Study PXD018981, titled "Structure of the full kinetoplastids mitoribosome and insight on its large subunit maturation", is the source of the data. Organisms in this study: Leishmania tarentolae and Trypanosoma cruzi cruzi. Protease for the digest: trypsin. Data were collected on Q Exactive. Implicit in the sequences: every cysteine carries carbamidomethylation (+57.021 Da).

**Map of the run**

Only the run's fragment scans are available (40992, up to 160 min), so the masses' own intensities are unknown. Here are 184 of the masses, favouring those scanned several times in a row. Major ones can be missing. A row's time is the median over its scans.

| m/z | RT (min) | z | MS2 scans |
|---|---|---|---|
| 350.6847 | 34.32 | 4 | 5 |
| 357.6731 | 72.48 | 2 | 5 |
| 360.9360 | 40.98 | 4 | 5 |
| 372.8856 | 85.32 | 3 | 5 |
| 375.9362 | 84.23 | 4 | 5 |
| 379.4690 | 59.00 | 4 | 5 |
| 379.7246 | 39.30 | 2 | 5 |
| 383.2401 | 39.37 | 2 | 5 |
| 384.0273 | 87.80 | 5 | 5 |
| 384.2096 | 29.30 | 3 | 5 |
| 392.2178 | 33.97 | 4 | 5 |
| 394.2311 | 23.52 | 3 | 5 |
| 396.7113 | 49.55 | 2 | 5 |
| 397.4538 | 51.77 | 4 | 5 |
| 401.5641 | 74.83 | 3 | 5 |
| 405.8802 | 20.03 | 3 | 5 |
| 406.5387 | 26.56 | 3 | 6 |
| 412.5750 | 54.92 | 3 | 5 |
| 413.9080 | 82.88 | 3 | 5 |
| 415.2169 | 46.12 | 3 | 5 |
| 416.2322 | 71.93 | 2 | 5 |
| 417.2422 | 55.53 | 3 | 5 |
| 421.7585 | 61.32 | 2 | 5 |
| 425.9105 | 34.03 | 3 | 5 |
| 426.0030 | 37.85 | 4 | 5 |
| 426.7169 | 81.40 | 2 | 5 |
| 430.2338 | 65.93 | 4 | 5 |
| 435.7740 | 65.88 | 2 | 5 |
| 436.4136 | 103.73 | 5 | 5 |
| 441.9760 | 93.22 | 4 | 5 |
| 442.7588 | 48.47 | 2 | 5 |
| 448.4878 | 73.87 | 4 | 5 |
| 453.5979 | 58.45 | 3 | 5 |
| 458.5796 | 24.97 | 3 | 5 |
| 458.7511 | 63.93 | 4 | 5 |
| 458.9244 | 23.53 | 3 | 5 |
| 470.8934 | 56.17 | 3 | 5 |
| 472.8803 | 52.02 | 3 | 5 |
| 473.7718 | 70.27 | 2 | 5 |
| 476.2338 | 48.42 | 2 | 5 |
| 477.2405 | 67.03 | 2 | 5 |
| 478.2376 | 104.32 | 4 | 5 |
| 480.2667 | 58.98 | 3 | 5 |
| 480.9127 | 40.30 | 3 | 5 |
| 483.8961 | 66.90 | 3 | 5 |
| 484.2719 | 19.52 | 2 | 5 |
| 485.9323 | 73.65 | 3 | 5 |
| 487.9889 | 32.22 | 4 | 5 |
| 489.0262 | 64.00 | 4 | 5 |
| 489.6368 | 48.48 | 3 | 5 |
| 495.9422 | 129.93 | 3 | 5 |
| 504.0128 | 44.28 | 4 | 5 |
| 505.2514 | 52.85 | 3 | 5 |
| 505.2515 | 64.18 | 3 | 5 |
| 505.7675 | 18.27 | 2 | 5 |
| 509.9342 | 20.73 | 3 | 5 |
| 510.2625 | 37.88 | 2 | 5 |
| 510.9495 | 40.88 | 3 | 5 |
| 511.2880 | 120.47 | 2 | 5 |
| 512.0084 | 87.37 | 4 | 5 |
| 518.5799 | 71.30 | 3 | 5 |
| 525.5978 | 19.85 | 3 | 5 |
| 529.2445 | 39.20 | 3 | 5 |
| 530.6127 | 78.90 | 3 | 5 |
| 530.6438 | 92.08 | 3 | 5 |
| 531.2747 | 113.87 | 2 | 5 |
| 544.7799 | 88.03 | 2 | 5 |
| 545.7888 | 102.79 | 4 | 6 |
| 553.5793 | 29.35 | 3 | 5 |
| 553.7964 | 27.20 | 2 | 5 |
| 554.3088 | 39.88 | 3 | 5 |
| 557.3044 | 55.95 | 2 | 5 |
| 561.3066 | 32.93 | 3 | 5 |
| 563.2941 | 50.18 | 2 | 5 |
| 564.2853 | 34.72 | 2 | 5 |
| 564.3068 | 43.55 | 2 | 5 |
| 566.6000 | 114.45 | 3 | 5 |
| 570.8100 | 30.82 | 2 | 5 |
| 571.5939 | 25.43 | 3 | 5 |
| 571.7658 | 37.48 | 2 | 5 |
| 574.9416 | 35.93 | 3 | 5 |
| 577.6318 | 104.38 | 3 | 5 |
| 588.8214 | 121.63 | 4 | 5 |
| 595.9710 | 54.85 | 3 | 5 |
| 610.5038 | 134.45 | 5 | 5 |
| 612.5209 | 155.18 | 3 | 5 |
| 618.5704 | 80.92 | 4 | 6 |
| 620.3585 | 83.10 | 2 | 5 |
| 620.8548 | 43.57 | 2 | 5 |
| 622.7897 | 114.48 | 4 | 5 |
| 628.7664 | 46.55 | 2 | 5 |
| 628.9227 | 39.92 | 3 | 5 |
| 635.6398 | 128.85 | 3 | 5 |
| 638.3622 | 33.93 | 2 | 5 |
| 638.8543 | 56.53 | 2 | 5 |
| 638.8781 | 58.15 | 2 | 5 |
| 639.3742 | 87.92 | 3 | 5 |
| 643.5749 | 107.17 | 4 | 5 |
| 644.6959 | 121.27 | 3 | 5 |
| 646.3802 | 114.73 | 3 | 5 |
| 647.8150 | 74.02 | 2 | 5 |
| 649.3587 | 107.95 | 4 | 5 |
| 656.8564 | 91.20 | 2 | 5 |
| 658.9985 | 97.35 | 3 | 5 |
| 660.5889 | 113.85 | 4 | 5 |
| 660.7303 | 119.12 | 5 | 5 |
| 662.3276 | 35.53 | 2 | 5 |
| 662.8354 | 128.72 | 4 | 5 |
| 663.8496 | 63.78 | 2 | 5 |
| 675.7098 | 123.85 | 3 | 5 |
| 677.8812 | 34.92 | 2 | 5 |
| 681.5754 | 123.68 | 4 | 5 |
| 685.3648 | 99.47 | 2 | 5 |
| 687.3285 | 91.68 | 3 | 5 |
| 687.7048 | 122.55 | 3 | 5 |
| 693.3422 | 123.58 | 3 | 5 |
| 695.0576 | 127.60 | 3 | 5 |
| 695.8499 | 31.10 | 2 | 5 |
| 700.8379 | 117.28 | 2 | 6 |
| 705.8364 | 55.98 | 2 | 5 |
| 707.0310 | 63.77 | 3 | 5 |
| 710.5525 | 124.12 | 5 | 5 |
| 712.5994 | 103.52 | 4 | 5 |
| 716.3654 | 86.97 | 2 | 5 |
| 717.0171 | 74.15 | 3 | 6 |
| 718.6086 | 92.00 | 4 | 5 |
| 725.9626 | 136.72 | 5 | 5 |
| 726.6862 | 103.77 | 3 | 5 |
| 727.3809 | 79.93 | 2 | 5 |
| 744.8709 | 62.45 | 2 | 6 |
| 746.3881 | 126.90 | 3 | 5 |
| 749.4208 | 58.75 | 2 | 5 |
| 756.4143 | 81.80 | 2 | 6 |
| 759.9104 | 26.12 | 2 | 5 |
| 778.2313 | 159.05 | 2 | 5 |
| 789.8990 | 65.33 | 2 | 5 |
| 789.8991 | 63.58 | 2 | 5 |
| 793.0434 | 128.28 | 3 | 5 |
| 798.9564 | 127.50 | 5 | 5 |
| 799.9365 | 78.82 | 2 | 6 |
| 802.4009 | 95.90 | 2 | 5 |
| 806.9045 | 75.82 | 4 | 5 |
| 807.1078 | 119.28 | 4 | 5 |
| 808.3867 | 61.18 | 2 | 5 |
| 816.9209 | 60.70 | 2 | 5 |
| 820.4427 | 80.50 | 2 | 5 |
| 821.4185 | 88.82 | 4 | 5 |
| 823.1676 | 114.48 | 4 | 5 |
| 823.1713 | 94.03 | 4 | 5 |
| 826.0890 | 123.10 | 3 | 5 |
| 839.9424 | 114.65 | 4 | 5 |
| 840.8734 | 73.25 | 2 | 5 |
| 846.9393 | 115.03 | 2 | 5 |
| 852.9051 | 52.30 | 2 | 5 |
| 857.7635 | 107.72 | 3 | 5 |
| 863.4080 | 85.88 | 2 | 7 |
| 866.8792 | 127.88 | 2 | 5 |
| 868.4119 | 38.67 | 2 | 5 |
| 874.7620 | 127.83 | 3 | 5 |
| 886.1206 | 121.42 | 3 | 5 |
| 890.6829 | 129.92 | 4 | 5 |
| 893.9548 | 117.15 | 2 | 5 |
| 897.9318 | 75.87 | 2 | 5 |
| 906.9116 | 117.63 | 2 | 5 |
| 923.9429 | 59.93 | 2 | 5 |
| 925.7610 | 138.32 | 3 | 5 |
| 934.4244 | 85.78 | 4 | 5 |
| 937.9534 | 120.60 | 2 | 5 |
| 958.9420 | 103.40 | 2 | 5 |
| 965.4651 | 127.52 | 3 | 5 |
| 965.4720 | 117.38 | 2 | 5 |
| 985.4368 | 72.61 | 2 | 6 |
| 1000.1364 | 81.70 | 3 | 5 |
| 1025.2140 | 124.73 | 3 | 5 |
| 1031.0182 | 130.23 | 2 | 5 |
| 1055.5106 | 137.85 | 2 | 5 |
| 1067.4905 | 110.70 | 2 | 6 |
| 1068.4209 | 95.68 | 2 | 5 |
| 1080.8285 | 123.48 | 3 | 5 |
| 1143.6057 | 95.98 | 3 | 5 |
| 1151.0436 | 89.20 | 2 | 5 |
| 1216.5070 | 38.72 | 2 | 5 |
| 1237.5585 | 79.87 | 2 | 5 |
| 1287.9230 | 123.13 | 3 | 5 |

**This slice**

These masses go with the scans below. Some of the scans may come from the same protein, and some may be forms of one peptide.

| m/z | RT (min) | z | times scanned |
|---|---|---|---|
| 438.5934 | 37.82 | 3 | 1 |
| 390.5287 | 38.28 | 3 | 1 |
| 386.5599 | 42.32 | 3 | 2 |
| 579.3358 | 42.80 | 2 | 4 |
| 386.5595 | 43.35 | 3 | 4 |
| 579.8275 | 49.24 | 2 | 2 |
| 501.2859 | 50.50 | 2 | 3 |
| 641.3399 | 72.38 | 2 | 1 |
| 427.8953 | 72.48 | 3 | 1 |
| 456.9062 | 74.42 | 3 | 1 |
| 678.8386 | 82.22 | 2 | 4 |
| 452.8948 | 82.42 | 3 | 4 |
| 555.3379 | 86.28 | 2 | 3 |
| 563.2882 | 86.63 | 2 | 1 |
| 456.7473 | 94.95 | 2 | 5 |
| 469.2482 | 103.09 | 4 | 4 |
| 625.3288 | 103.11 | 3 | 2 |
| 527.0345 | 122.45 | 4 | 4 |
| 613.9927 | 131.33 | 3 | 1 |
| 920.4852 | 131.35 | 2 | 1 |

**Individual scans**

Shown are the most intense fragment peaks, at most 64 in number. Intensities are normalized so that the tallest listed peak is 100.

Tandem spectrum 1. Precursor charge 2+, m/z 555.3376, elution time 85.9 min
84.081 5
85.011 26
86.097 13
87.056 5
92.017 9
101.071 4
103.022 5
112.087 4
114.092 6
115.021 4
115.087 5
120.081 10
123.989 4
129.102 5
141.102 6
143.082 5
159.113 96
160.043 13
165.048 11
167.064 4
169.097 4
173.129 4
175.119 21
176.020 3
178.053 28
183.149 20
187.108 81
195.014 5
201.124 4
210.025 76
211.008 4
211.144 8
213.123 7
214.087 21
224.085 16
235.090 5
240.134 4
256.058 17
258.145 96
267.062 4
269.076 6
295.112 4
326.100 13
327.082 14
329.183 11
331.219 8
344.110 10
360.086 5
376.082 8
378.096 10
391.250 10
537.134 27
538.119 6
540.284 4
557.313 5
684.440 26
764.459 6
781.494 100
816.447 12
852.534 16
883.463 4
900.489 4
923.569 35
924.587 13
Plausible peptides:
* SVAAPPISVIR (confidence 0.99)
Source protein: Uncharacterized protein (LtaPh_2211700, A0A640KGL0)
Fragment ions:
immonium L/I 86.10
immonium R-NH3 112.09
int(AA-CO) 115.09
int(AA) 143.08
a2 159.11
b2-H2O 169.10
int(IS-CO) 173.13
y1 175.12
int(PI-CO) 183.15
b2 187.11
int(IS) 201.12
int(PI) 211.14
b3-H2O 240.13
b3 258.15
b4 329.18
y7++ 391.25
y6 684.44
y7 781.49
y8 852.53
y9 923.57

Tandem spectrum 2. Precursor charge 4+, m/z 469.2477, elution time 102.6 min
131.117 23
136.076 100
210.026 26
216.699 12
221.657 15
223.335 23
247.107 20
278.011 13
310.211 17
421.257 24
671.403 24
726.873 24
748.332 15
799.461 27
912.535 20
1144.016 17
Plausible peptides:
* IQYQEYHLQHLFVR (confidence 0.90)
Source protein: Uncharacterized protein (LtaPh_2211700, A0A640KGL0)
Fragment ions:
immonium Y 136.08
y3 421.26
y5 671.40
y11-NH3++ 726.87
y6 799.46
y7 912.54

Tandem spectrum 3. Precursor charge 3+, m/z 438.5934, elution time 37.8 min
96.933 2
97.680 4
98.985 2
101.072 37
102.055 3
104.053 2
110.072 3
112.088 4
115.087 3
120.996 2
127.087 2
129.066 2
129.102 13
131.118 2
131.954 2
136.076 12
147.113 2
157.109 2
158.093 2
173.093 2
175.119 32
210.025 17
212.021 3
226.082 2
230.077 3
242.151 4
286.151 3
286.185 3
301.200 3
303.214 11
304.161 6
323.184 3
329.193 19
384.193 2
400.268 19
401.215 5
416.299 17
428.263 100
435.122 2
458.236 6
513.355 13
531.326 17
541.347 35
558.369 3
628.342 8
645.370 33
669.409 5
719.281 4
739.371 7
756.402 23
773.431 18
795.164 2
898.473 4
Plausible peptides:
* RTAVIQNDLKR (confidence 0.99)
Source protein: Uncharacterized protein (LtaPh_2211700, A0A640KGL0)
Fragment ions:
immonium Q 101.07
immonium R-NH3 112.09
y1-H2O 157.11
y1-NH3 158.09
int(TA) 173.09
y1 175.12
int(ND) 230.08
int(IQ) 242.15
y2-NH3 286.19
a3 301.20
y2 303.21
b3 329.19
a4 400.27
y3 416.30
b4 428.26
a5 513.36
y4 531.33
b5 541.35
y5-NH3 628.34
y5 645.37
b6 669.41
y6-NH3 756.40
y6 773.43
b8 898.47

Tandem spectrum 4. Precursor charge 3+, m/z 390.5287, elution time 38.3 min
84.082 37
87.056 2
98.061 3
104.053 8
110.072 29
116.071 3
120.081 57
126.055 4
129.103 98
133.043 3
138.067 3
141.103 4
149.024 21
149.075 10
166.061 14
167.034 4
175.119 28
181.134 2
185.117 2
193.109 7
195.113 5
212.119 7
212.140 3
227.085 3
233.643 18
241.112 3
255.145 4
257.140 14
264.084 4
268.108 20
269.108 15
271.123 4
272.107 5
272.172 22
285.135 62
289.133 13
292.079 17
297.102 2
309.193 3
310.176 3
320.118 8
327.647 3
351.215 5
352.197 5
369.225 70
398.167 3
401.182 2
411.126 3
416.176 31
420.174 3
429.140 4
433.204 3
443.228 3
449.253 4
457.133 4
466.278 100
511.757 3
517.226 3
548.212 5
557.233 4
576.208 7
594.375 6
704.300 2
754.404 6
Plausible peptides:
* FHMCKPPPR (confidence 0.99)
Source protein: Uncharacterized protein (LtaPh_2211700, A0A640KGL0)
Fragment ions:
immonium K-NH3 84.08
immonium M 104.05
immonium H 110.07
immonium F 120.08
immonium C(cam) 133.04
y1 175.12
y3++ 185.12
int(PP) 195.11
y4++ 233.64
int(HM-CO) 241.11
y2-NH3 255.15
a2 257.14
int(MC-CO) 264.08
int(HM) 269.11
y2 272.17
b2 285.14
int(CK) 289.13
int(MC) 292.08
y3-H2O 351.22
y3-NH3 352.20
y3 369.23
b3-H2O 398.17
b6++ 401.18
b3 416.18
int(MCK) 420.17
int(HMC) 429.14
y7++ 443.23
y4-NH3 449.25
y4 466.28
y8++ 511.76
int(MCKP) 517.23
a4 548.21
int(HMCK) 557.23
b4 576.21
y5 594.38
b5 704.30
y6 754.40

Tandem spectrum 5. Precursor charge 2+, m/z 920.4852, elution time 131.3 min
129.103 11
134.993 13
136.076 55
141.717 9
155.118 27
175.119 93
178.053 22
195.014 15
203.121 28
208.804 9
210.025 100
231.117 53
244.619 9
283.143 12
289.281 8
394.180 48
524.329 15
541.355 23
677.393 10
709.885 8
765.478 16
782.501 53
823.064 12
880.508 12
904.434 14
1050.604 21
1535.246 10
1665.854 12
Plausible peptides:
* VMYFTMGIDQLPLRR (confidence 0.90)
Source protein: Uncharacterized protein (LtaPh_2211700, A0A640KGL0)
Fragment ions:
immonium Y 136.08
y1 175.12
a2 203.12
b2 231.12
b3 394.18
y4-NH3 524.33
y4 541.36
y6-NH3 765.48
y6 782.50
y7-NH3 880.51
y9-NH3 1050.60
b14 1665.85

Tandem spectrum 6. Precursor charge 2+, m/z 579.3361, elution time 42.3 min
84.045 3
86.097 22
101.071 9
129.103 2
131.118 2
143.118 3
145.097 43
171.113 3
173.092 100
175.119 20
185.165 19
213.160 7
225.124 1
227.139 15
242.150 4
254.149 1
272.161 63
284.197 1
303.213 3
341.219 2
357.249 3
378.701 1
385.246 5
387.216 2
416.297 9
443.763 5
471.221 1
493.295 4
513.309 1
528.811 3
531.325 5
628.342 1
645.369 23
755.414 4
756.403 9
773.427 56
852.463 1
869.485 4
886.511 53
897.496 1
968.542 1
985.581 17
Compared with scan 3, this peptide measures about 156.10 Da lighter. The peaks in common include that scan's y1, y2, y3, y4, y5 and y6. Moved by the same mass: scan 3's b3 to 173.09 (b2 here), b4 to 272.16 (b3 here), b5 to 385.25 (b4 here), b6 to 513.31 (b5 here).
Plausible peptides:
* TAVIQNDLKR (confidence 0.99)
Source protein: Uncharacterized protein (LtaPh_2211700, A0A640KGL0)
Fragment ions:
immonium Q-NH3 84.05
immonium L/I 86.10
immonium Q 101.07
int(AV-CO) 143.12
a2 145.10
int(AV) 171.11
b2 173.09
y1 175.12
int(VI-CO) 185.17
int(VI) 213.16
int(IQ) 242.15
b3-H2O 254.15
b3 272.16
int(AVI) 284.20
y2 303.21
int(VIQ) 341.22
a4 357.25
y6-NH3++ 378.70
b4 385.25
y6++ 387.22
y3 416.30
y7++ 443.76
int(IQND) 471.22
y8++ 493.30
b5 513.31
y9++ 528.81
y4 531.33
y5-NH3 628.34
y5 645.37
y6-H2O 755.41
y6-NH3 756.40
y6 773.43
y7-NH3 869.49
y7 886.51
y8-NH3 968.54
y8 985.58

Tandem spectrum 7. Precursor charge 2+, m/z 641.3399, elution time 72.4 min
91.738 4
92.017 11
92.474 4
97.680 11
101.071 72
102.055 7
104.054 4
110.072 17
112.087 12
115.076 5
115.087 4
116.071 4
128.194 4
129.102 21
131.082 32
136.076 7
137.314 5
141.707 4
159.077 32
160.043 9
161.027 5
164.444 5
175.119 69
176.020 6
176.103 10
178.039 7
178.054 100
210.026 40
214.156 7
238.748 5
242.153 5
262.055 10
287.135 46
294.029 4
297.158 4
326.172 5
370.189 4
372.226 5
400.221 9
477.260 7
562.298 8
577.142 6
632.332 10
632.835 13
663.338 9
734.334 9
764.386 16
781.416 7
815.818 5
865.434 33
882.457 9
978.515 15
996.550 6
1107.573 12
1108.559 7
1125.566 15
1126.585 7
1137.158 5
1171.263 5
Plausible peptides:
* SAQLTTWYRR (confidence 0.98)
Source protein: Uncharacterized protein (LtaPh_2211700, A0A640KGL0)
Fragment ions:
immonium Q 101.07
immonium R-NH3 112.09
a2 131.08
immonium Y 136.08
b2 159.08
y1 175.12
int(QL-CO) 214.16
int(QL) 242.15
b3 287.14
a4 372.23
b4 400.22
y3-NH3 477.26
y8++ 562.30
parent-H2O++ 632.33
parent-NH3++ 632.84
y4-NH3 663.34
y5-NH3 764.39
y5 781.42
y6-NH3 865.43
y6 882.46
y7-NH3 978.52
b9 1107.57

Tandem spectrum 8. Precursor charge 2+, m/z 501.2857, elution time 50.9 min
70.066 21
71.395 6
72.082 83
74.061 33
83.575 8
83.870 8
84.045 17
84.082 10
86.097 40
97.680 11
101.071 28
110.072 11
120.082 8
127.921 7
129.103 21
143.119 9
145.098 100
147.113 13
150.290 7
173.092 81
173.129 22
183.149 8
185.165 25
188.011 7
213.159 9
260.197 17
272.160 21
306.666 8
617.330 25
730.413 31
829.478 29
Relative to scan 6, this peptide measures about 156.10 Da lighter. Shared peaks include scan 6's b2 and b3. Moved by the same mass: that scan's y2 to 147.11 (y1 here), y3 to 260.20 (y2 here), y6 to 617.33 (y5 here), y7 to 730.41 (y6 here), y8 to 829.48 (y7 here).
Plausible peptides:
* TAVIQNDLK (confidence 0.99)
Source protein: Uncharacterized protein (LtaPh_2211700, A0A640KGL0)
Fragment ions:
immonium V 72.08
a1 74.06
immonium Q-NH3 84.05
immonium K-NH3 84.08
immonium L/I 86.10
immonium Q 101.07
y1-H2O 129.10
a2 145.10
y1 147.11
b2 173.09
int(VI-CO) 185.17
int(VI) 213.16
y2 260.20
b3 272.16
y5 617.33
y6 730.41
y7 829.48

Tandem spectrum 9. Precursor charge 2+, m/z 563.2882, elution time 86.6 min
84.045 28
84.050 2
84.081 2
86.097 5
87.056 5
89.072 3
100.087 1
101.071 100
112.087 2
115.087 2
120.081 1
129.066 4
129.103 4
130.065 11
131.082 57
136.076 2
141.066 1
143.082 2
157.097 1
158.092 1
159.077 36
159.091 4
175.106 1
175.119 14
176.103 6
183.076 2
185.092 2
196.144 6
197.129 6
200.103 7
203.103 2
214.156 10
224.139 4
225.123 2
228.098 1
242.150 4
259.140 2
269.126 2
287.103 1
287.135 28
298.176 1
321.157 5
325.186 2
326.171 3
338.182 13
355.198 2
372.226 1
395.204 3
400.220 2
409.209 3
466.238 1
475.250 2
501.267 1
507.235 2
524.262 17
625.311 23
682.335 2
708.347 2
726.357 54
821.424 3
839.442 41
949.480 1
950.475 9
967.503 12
Compared with scan 7, this peptide measures about 156.10 Da lighter. Recurring here: that scan's b2, b3, b4 and y1. Moved by the same mass: scan 7's y5 to 625.31 (y4 here), y6 to 726.36 (y5 here).
Plausible peptides:
* SAQLTTWYR (confidence 0.99)
Source protein: Uncharacterized protein (LtaPh_2211700, A0A640KGL0)
Fragment ions:
immonium Q-NH3 84.05
immonium L/I 86.10
immonium Q 101.07
immonium R-NH3 112.09
a2 131.08
immonium Y 136.08
b2-H2O 141.07
y1-NH3 158.09
b2 159.08
immonium W 159.09
int(TT-CO) 175.11
y1 175.12
int(TT-H2O) 185.09
int(AQ) 200.10
int(TT) 203.10
int(QL-CO) 214.16
int(QL) 242.15
a3 259.14
b3-H2O 269.13
b3 287.14
y2-NH3 321.16
y2 338.18
a4 372.23
b4 400.22
y7-H2O++ 475.25
b5 501.27
y3-NH3 507.24
y3 524.26
y4 625.31
y5-H2O 708.35
y5 726.36
y6-H2O 821.42
y6 839.44
y7-NH3 950.48
y7 967.50

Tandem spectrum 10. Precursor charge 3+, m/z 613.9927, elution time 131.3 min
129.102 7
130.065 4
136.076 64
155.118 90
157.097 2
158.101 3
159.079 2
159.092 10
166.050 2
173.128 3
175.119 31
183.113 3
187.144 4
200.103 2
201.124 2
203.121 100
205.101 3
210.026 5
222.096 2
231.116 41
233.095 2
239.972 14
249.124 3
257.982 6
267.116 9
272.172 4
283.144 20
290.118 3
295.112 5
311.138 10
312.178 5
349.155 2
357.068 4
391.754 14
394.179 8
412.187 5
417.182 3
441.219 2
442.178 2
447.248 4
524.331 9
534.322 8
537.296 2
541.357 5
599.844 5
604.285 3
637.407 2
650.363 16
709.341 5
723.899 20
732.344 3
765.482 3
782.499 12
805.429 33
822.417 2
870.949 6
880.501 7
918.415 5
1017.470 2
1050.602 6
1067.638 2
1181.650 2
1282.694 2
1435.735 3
Same neutral mass as scan 5, in a different charge state and at about the same time. Recurring here: scan 5's b2, b3, y1, y4 and y6.
Plausible peptides:
* VMYFTMGIDQLPLRR (confidence 0.99)
Source protein: Uncharacterized protein (LtaPh_2211700, A0A640KGL0)
Fragment ions:
immonium Y 136.08
y1 175.12
a2 203.12
int(TM-CO) 205.10
b2 231.12
int(TM) 233.10
int(FT) 249.12
int(MY-CO) 267.12
int(YF-CO) 283.14
int(TMG) 290.12
int(MY) 295.11
int(YF) 311.14
y6++ 391.75
b3 394.18
int(YFT) 412.19
int(MGID) 417.18
int(MYF) 442.18
y4-NH3 524.33
y9++ 534.32
y4 541.36
y10++ 599.84
y11++ 650.36
y12++ 723.90
y6 782.50
y13++ 805.43
y14++ 870.95
y7-NH3 880.50
y9-NH3 1050.60
y9 1067.64
y10-NH3 1181.65
y11-NH3 1282.69
Further peaks fit a co-eluting peptide: AQKHPM(+15.99)TTLDELFKDIYVGEQYEHR/5 at m/z 613.70, with b2 200.10, y2 312.18, y3 441.22, y4 604.29, b6 709.34, y5 732.34, y8 1017.47

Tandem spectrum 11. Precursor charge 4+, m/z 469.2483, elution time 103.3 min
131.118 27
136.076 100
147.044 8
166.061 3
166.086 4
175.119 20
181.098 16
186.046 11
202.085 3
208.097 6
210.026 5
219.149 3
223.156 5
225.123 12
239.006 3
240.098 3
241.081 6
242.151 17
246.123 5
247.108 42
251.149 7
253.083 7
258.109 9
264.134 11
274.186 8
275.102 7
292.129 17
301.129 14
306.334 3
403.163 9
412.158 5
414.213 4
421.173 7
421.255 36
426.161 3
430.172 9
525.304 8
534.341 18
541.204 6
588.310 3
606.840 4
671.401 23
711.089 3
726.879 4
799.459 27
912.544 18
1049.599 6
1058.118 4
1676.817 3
The same precursor as scan 2. The peaks in common include that scan's y3, y5, y6 and y7.
Plausible peptides:
* IQYQEYHLQHLFVR (confidence 0.99)
Source protein: Uncharacterized protein (LtaPh_2211700, A0A640KGL0)
Fragment ions:
immonium Y 136.08
y1 175.12
int(HL-CO) 223.16
b2-NH3 225.12
int(QE-H2O) 240.10
b2 242.15
int(HL) 251.15
int(QE) 258.11
int(QY-CO) 264.13
y2 274.19
int(QY) 292.13
int(YH) 301.13
int(YQE-H2O) 403.16
int(YHL) 414.21
int(YQE) 421.17
y3 421.26
int(EYH) 430.17
y8++ 525.30
y4 534.34
y9++ 606.84
y5 671.40
y11-NH3++ 726.88
y6 799.46
y7 912.54
y8 1049.60

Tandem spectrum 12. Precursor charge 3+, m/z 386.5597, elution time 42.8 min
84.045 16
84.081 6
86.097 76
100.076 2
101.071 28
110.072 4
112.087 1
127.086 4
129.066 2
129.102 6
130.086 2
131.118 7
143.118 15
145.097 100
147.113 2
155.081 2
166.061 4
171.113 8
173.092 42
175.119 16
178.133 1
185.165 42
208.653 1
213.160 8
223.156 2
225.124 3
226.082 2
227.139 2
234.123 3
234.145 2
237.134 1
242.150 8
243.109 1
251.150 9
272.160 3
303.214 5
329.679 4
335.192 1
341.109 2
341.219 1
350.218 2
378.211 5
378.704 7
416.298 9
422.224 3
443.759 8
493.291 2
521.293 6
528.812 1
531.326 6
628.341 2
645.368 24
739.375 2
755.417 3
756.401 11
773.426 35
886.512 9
Same neutral mass as scan 6, at another charge. Shared peaks include scan 6's y3, y4, y5, y6, y7, y7++, y8++ and y9++.
Plausible peptides:
* TAVIQNDLKR (confidence 0.99)
Source protein: Uncharacterized protein (LtaPh_2211700, A0A640KGL0)
Fragment ions:
immonium Q-NH3 84.05
immonium K-NH3 84.08
immonium L/I 86.10
immonium Q 101.07
immonium R-NH3 112.09
int(AV-CO) 143.12
a2 145.10
b2-H2O 155.08
int(AV) 171.11
b2 173.09
y1 175.12
int(VI-CO) 185.17
y3++ 208.65
int(VI) 213.16
int(IQ) 242.15
int(QN) 243.11
b3 272.16
y2 303.21
int(VIQ) 341.22
y6-H2O++ 378.21
y6-NH3++ 378.70
y3 416.30
y7++ 443.76
y8++ 493.29
y9++ 528.81
y4 531.33
y5-NH3 628.34
y5 645.37
y6-H2O 755.42
y6-NH3 756.40
y6 773.43
y7 886.51

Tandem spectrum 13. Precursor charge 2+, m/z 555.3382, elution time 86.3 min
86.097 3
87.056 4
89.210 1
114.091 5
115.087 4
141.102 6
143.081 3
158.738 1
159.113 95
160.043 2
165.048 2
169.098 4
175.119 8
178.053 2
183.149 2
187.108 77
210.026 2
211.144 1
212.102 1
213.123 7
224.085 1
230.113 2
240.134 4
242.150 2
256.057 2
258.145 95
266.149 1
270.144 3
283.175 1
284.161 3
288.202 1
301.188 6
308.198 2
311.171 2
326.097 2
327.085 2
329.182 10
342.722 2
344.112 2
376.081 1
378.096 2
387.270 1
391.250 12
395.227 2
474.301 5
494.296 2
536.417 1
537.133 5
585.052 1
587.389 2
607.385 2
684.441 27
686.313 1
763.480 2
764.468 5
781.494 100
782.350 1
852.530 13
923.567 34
The same precursor as scan 1 and at about the same time. Shared peaks include scan 1's b3, b4, y1, y6, y7, y7++, y8 and y9.
Plausible peptides:
* SVAAPPISVIR (confidence 0.99)
Source protein: Uncharacterized protein (LtaPh_2211700, A0A640KGL0)
Fragment ions:
immonium L/I 86.10
int(AA-CO) 115.09
int(AA) 143.08
a2 159.11
b2-H2O 169.10
y1 175.12
int(PI-CO) 183.15
b2 187.11
int(PI) 211.14
b3-H2O 240.13
int(VAA) 242.15
b3 258.15
int(APP) 266.15
y2 288.20
a4 301.19
int(PPI) 308.20
b4-H2O 311.17
b4 329.18
y6++ 342.72
y3 387.27
y7++ 391.25
int(PPIS) 395.23
y4 474.30
int(PPISV) 494.30
y5 587.39
int(PPISVI) 607.39
y6 684.44
y7-H2O 763.48
y7-NH3 764.47
y7 781.49
y8 852.53
y9 923.57

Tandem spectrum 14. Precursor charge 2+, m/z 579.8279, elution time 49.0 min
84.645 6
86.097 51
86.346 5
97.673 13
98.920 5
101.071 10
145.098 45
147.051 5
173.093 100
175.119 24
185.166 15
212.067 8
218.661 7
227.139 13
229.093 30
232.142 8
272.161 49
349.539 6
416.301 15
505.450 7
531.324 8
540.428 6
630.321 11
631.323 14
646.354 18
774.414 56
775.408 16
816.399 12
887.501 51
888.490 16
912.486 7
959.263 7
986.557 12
Against scan 6, this peptide measures about 0.98 Da heavier. The peaks in common include that scan's b2, b3, y1, y3 and y4. Shifted by that mass: scan 6's y5 to 646.35, y6 to 774.41, y7 to 887.50, y8 to 986.56.
Plausible peptides:
* TAVIQN(+0.98)DLKR (confidence 0.99)
Source protein: Uncharacterized protein (LtaPh_2211700, A0A640KGL0)
Fragment ions:
immonium L/I 86.10
immonium Q 101.07
a2 145.10
b2 173.09
y1 175.12
b3 272.16
y3 416.30
y4 531.32
y5 646.35
y6 774.41
y7 887.50
y8 986.56

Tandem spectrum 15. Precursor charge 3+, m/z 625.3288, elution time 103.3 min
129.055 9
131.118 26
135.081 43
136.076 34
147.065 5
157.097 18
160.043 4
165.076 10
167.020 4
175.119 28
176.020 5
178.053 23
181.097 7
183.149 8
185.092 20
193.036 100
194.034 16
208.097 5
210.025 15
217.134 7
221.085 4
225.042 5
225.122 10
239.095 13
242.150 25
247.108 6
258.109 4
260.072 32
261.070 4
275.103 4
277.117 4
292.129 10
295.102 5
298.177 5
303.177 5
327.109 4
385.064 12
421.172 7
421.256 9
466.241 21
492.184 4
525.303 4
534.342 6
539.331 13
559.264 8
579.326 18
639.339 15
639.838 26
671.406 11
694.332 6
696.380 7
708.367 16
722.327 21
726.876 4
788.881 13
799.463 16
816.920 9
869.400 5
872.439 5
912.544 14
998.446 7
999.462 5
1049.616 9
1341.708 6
The same neutral mass as scan 11, at another charge and at about the same time. The peaks in common include that scan's y1, y3, y4, y5, y6, y7, y8 and y8++.
Plausible peptides:
* IQYQEYHLQHLFVR (confidence 0.99)
Source protein: Uncharacterized protein (LtaPh_2211700, A0A640KGL0)
Fragment ions:
immonium Y 136.08
y1 175.12
b2-NH3 225.12
b2 242.15
int(YQE) 421.17
y3 421.26
y8++ 525.30
y4 534.34
y5 671.41
y11-NH3++ 726.88
y6 799.46
y12++ 816.92
y13-NH3++ 872.44
y7 912.54
y8 1049.62
y10 1341.71

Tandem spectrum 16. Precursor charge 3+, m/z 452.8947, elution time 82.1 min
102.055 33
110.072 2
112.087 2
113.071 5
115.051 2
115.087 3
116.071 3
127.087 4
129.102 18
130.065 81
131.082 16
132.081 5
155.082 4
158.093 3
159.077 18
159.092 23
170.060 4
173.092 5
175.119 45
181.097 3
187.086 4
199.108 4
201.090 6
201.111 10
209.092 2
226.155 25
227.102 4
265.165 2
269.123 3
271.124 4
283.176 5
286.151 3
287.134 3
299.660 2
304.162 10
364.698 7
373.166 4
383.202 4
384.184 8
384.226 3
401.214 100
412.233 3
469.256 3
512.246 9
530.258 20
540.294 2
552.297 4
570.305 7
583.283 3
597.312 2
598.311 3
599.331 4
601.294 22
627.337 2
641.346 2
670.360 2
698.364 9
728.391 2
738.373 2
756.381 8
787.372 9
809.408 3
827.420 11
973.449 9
Plausible peptides:
* TGPKWWAEPER (confidence 0.99)
Source protein: Uncharacterized protein (LtaPh_2211700, A0A640KGL0)
Fragment ions:
immonium E 102.06
immonium R-NH3 112.09
int(GP-CO) 127.09
a2 131.08
int(GP) 155.08
y1-NH3 158.09
b2 159.08
immonium W 159.09
y1 175.12
int(EP-CO) 199.11
y3++ 201.11
int(EP-H2O) 209.09
int(PK) 226.16
int(EP) 227.10
int(GPK) 283.18
y2-H2O 286.15
y2-NH3 287.13
y2 304.16
int(WW) 373.17
y3-H2O 383.20
y3-NH3 384.18
b4 384.23
y3 401.21
int(PKW) 412.23
int(GPKW) 469.26
y4-H2O 512.25
y4 530.26
b5-H2O 552.30
b5 570.31
y5-H2O 583.28
int(PKWW) 598.31
y5 601.29
a6 728.39
b6-H2O 738.37
b6 756.38
y6 787.37
b7-H2O 809.41
b7 827.42
y7 973.45

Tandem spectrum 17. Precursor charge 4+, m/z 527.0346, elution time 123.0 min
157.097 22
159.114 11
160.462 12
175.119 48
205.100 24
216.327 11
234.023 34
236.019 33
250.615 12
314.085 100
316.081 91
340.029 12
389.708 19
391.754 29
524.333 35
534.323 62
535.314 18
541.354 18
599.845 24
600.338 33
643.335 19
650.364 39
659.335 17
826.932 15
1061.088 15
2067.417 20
Against scan 10, the neutral mass is about 265.15 Da heavier. The peaks in common include scan 10's y1, y4, y6++, y9++, y10++ and y11++. Moved by the same mass: scan 10's b3 to 659.34 (b5 here).
Plausible peptides:
* HKVMYFTMGIDQLPLRR (confidence 0.90)
Source protein: Uncharacterized protein (LtaPh_2211700, A0A640KGL0)
Fragment ions:
y1 175.12
y6++ 391.75
y4-NH3 524.33
y9++ 534.32
y4 541.35
y10++ 599.85
y11++ 650.36
b5 659.34

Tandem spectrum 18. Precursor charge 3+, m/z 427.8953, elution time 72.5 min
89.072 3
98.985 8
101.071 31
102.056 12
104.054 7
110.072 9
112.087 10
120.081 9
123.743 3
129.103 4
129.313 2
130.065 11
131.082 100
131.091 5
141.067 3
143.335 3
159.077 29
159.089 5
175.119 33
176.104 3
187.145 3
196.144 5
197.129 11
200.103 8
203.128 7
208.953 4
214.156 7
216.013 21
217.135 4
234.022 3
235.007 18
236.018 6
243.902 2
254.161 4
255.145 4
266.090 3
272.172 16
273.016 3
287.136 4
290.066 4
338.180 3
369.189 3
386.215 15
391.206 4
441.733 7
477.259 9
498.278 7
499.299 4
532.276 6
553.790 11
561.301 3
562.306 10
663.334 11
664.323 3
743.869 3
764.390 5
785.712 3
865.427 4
The same neutral mass as scan 7, in a different charge state and at about the same time. Recurring here: scan 7's b2, b3, y1 and y8++.
Plausible peptides:
* SAQLTTWYRR (confidence 0.99)
Source protein: Uncharacterized protein (LtaPh_2211700, A0A640KGL0)
Fragment ions:
immonium Q 101.07
immonium R-NH3 112.09
a2 131.08
b2-H2O 141.07
b2 159.08
immonium W 159.09
y1 175.12
int(AQ) 200.10
b3 287.14
y5++ 391.21
y6++ 441.73
y3-NH3 477.26
y7++ 498.28
y8-NH3++ 553.79
y8++ 562.31
y4-NH3 663.33
y5-NH3 764.39
y6-NH3 865.43

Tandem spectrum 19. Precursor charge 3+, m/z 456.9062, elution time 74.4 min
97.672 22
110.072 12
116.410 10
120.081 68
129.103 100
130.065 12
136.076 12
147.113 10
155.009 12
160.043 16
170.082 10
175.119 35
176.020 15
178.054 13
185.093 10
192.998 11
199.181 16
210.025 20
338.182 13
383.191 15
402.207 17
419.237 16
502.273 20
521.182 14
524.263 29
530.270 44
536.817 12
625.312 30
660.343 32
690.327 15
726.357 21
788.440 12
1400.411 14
Relative to scan 9, the neutral mass is about 243.13 Da heavier. Shared peaks include scan 9's y1, y2, y3, y4 and y5. Shifted by that mass: that scan's b2 to 402.21 (b4 here), b3 to 530.27 (b5 here).
Plausible peptides:
* SRSAQLTTWYR (confidence 0.99)
Source protein: Uncharacterized protein (LtaPh_2211700, A0A640KGL0)
Fragment ions:
immonium Y 136.08
y1 175.12
y2 338.18
b4 402.21
a5 502.27
y3 524.26
b5 530.27
y4 625.31
y5 726.36

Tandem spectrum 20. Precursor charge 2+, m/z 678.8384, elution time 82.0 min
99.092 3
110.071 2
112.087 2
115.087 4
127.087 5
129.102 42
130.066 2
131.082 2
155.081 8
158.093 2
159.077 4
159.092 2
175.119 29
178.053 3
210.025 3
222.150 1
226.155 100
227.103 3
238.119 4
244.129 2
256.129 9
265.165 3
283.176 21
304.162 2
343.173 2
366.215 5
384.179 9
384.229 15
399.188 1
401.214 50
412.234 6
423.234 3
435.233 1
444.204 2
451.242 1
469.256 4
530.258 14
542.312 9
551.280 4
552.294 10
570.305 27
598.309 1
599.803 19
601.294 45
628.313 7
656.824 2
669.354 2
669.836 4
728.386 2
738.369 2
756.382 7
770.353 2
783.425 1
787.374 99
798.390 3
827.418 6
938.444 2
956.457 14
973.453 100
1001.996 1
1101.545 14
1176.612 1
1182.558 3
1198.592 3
Same neutral mass as scan 16, at another charge and at about the same time. Recurring here: scan 16's b7, y1, y2, y3, y4, y5, y6 and y7.
Plausible peptides:
* TGPKWWAEPER (confidence 0.99)
Source protein: Uncharacterized protein (LtaPh_2211700, A0A640KGL0)
Fragment ions:
immonium R-NH3 112.09
int(GP-CO) 127.09
a2 131.08
int(GP) 155.08
y1-NH3 158.09
b2 159.08
immonium W 159.09
y1 175.12
int(PK) 226.16
int(EP) 227.10
b3-H2O 238.12
b3 256.13
int(GPK) 283.18
y2 304.16
b4-H2O 366.22
b4 384.23
y3 401.21
int(PKW) 412.23
int(WWA) 444.20
int(GPKW) 469.26
y4 530.26
a5 542.31
y8++ 551.28
b5-H2O 552.29
b5 570.31
y9++ 599.80
y5 601.29
y10++ 628.31
int(PKWWA) 669.35
parent-H2O++ 669.84
a6 728.39
b6-H2O 738.37
b6 756.38
y6-NH3 770.35
y6 787.37
int(PKWWAE) 798.39
b7 827.42
b8-H2O 938.44
b8 956.46
y7 973.45
y8 1101.55
b10 1182.56
y9 1198.59

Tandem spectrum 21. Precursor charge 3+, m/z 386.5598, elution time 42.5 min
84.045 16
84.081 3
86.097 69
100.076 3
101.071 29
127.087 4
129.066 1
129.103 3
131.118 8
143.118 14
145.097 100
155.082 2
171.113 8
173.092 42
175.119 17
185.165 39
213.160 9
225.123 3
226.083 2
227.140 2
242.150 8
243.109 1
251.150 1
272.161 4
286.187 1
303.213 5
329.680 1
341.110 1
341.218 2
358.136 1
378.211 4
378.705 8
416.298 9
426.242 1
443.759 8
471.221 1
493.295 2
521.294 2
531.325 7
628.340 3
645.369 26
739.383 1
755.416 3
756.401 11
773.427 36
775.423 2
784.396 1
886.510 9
The same neutral mass as scan 6, in a different charge state and at about the same time. Shared peaks include that scan's y2, y3, y4, y5, y6, y7, y7++ and y8++.
Plausible peptides:
* TAVIQNDLKR (confidence 0.99)
Source protein: Uncharacterized protein (LtaPh_2211700, A0A640KGL0)
Fragment ions:
immonium Q-NH3 84.05
immonium K-NH3 84.08
immonium L/I 86.10
immonium Q 101.07
int(AV-CO) 143.12
a2 145.10
b2-H2O 155.08
int(AV) 171.11
b2 173.09
y1 175.12
int(VI-CO) 185.17
int(VI) 213.16
int(IQ) 242.15
int(QN) 243.11
b3 272.16
y2-NH3 286.19
y2 303.21
int(VIQ) 341.22
int(QND) 358.14
y6-H2O++ 378.21
y6-NH3++ 378.71
y3 416.30
y7++ 443.76
int(IQND) 471.22
y8++ 493.30
y4 531.33
y5-NH3 628.34
y5 645.37
y6-H2O 755.42
y6-NH3 756.40
y6 773.43
y7 886.51

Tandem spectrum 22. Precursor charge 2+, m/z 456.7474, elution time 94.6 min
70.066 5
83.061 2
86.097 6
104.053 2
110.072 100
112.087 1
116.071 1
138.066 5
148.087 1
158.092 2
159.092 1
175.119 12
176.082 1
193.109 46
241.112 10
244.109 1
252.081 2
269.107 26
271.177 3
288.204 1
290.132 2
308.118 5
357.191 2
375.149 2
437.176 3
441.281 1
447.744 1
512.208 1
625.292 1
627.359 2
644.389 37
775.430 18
Plausible peptides:
* HMWGLLR (confidence 0.99)
Source protein: Uncharacterized protein (LtaPh_2211700, A0A640KGL0)
Fragment ions:
immonium L/I 86.10
immonium M 104.05
immonium H 110.07
immonium R-NH3 112.09
y1-NH3 158.09
immonium W 159.09
y1 175.12
a2 241.11
int(WG) 244.11
b2 269.11
y2-NH3 271.18
y2 288.20
int(WGL) 357.19
int(MWG) 375.15
b3-H2O 437.18
y4-NH3 441.28
parent-H2O++ 447.74
b4 512.21
b5 625.29
y5-NH3 627.36
y5 644.39
y6 775.43

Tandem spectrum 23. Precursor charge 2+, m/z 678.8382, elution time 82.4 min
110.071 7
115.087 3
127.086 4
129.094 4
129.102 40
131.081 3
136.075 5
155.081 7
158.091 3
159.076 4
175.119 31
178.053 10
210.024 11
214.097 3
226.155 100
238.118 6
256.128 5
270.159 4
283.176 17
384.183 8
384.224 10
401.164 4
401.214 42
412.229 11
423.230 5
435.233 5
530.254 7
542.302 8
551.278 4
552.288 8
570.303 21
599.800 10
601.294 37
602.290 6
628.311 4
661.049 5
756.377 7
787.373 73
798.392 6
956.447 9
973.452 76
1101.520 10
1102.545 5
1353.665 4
The same precursor as scan 20 and at about the same time. The peaks in common include that scan's y3, y4, y5, y6, y7, y8++, y9++ and y10++.
Plausible peptides:
* TGPKWWAEPER (confidence 0.99)
Source protein: Uncharacterized protein (LtaPh_2211700, A0A640KGL0)
Fragment ions:
int(GP-CO) 127.09
a2 131.08
int(GP) 155.08
y1-NH3 158.09
b2 159.08
y1 175.12
int(PK) 226.16
b3-H2O 238.12
b3 256.13
int(GPK) 283.18
y3-NH3 384.18
b4 384.22
y3 401.21
y4 530.25
y8++ 551.28
b5-H2O 552.29
b5 570.30
y9++ 599.80
y5 601.29
y10++ 628.31
b6 756.38
y6 787.37
int(PKWWAE) 798.39
b8 956.45
y7 973.45

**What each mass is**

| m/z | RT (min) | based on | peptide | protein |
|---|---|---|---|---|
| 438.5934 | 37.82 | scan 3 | RTAVIQNDLKR | Uncharacterized protein (A0A640KGL0) |
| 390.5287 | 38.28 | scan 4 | FHMCKPPPR | Uncharacterized protein (A0A640KGL0) |
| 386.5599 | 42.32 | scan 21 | TAVIQNDLKR | Uncharacterized protein (A0A640KGL0) |
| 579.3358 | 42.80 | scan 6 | TAVIQNDLKR | Uncharacterized protein (A0A640KGL0) |
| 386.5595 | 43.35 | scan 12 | TAVIQNDLKR | Uncharacterized protein (A0A640KGL0) |
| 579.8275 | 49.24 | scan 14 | TAVIQN(+0.98)DLKR | Uncharacterized protein (A0A640KGL0) |
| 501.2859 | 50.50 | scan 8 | TAVIQNDLK | Uncharacterized protein (A0A640KGL0) |
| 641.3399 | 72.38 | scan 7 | SAQLTTWYRR | Uncharacterized protein (A0A640KGL0) |
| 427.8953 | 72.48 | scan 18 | SAQLTTWYRR | Uncharacterized protein (A0A640KGL0) |
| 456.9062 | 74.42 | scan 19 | SRSAQLTTWYR | Uncharacterized protein (A0A640KGL0) |
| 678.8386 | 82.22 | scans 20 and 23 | TGPKWWAEPER | Uncharacterized protein (A0A640KGL0) |
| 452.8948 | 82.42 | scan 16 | TGPKWWAEPER | Uncharacterized protein (A0A640KGL0) |
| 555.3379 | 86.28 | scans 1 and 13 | SVAAPPISVIR | Uncharacterized protein (A0A640KGL0) |
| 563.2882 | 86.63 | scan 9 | SAQLTTWYR | Uncharacterized protein (A0A640KGL0) |
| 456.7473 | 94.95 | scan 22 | HMWGLLR | Uncharacterized protein (A0A640KGL0) |
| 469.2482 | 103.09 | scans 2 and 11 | IQYQEYHLQHLFVR | Uncharacterized protein (A0A640KGL0) |
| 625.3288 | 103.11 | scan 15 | IQYQEYHLQHLFVR | Uncharacterized protein (A0A640KGL0) |
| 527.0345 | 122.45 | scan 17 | HKVMYFTMGIDQLPLRR | Uncharacterized protein (A0A640KGL0) |
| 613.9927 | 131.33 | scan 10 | VMYFTMGIDQLPLRR | Uncharacterized protein (A0A640KGL0) |
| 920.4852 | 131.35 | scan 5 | VMYFTMGIDQLPLRR | Uncharacterized protein (A0A640KGL0) |

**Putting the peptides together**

- Scans 1, 2, 3, 4, 5, 6, 7, 8, 9, 10, 11, 12, 13, 14, 15, 16, 17, 18, 19, 20, 21, 22 and 23: 13 peptides of Uncharacterized protein (LtaPh_2211700, A0A640KGL0). These scans cover residues 16-37, 41-76 and 86-118 of its 163 residues.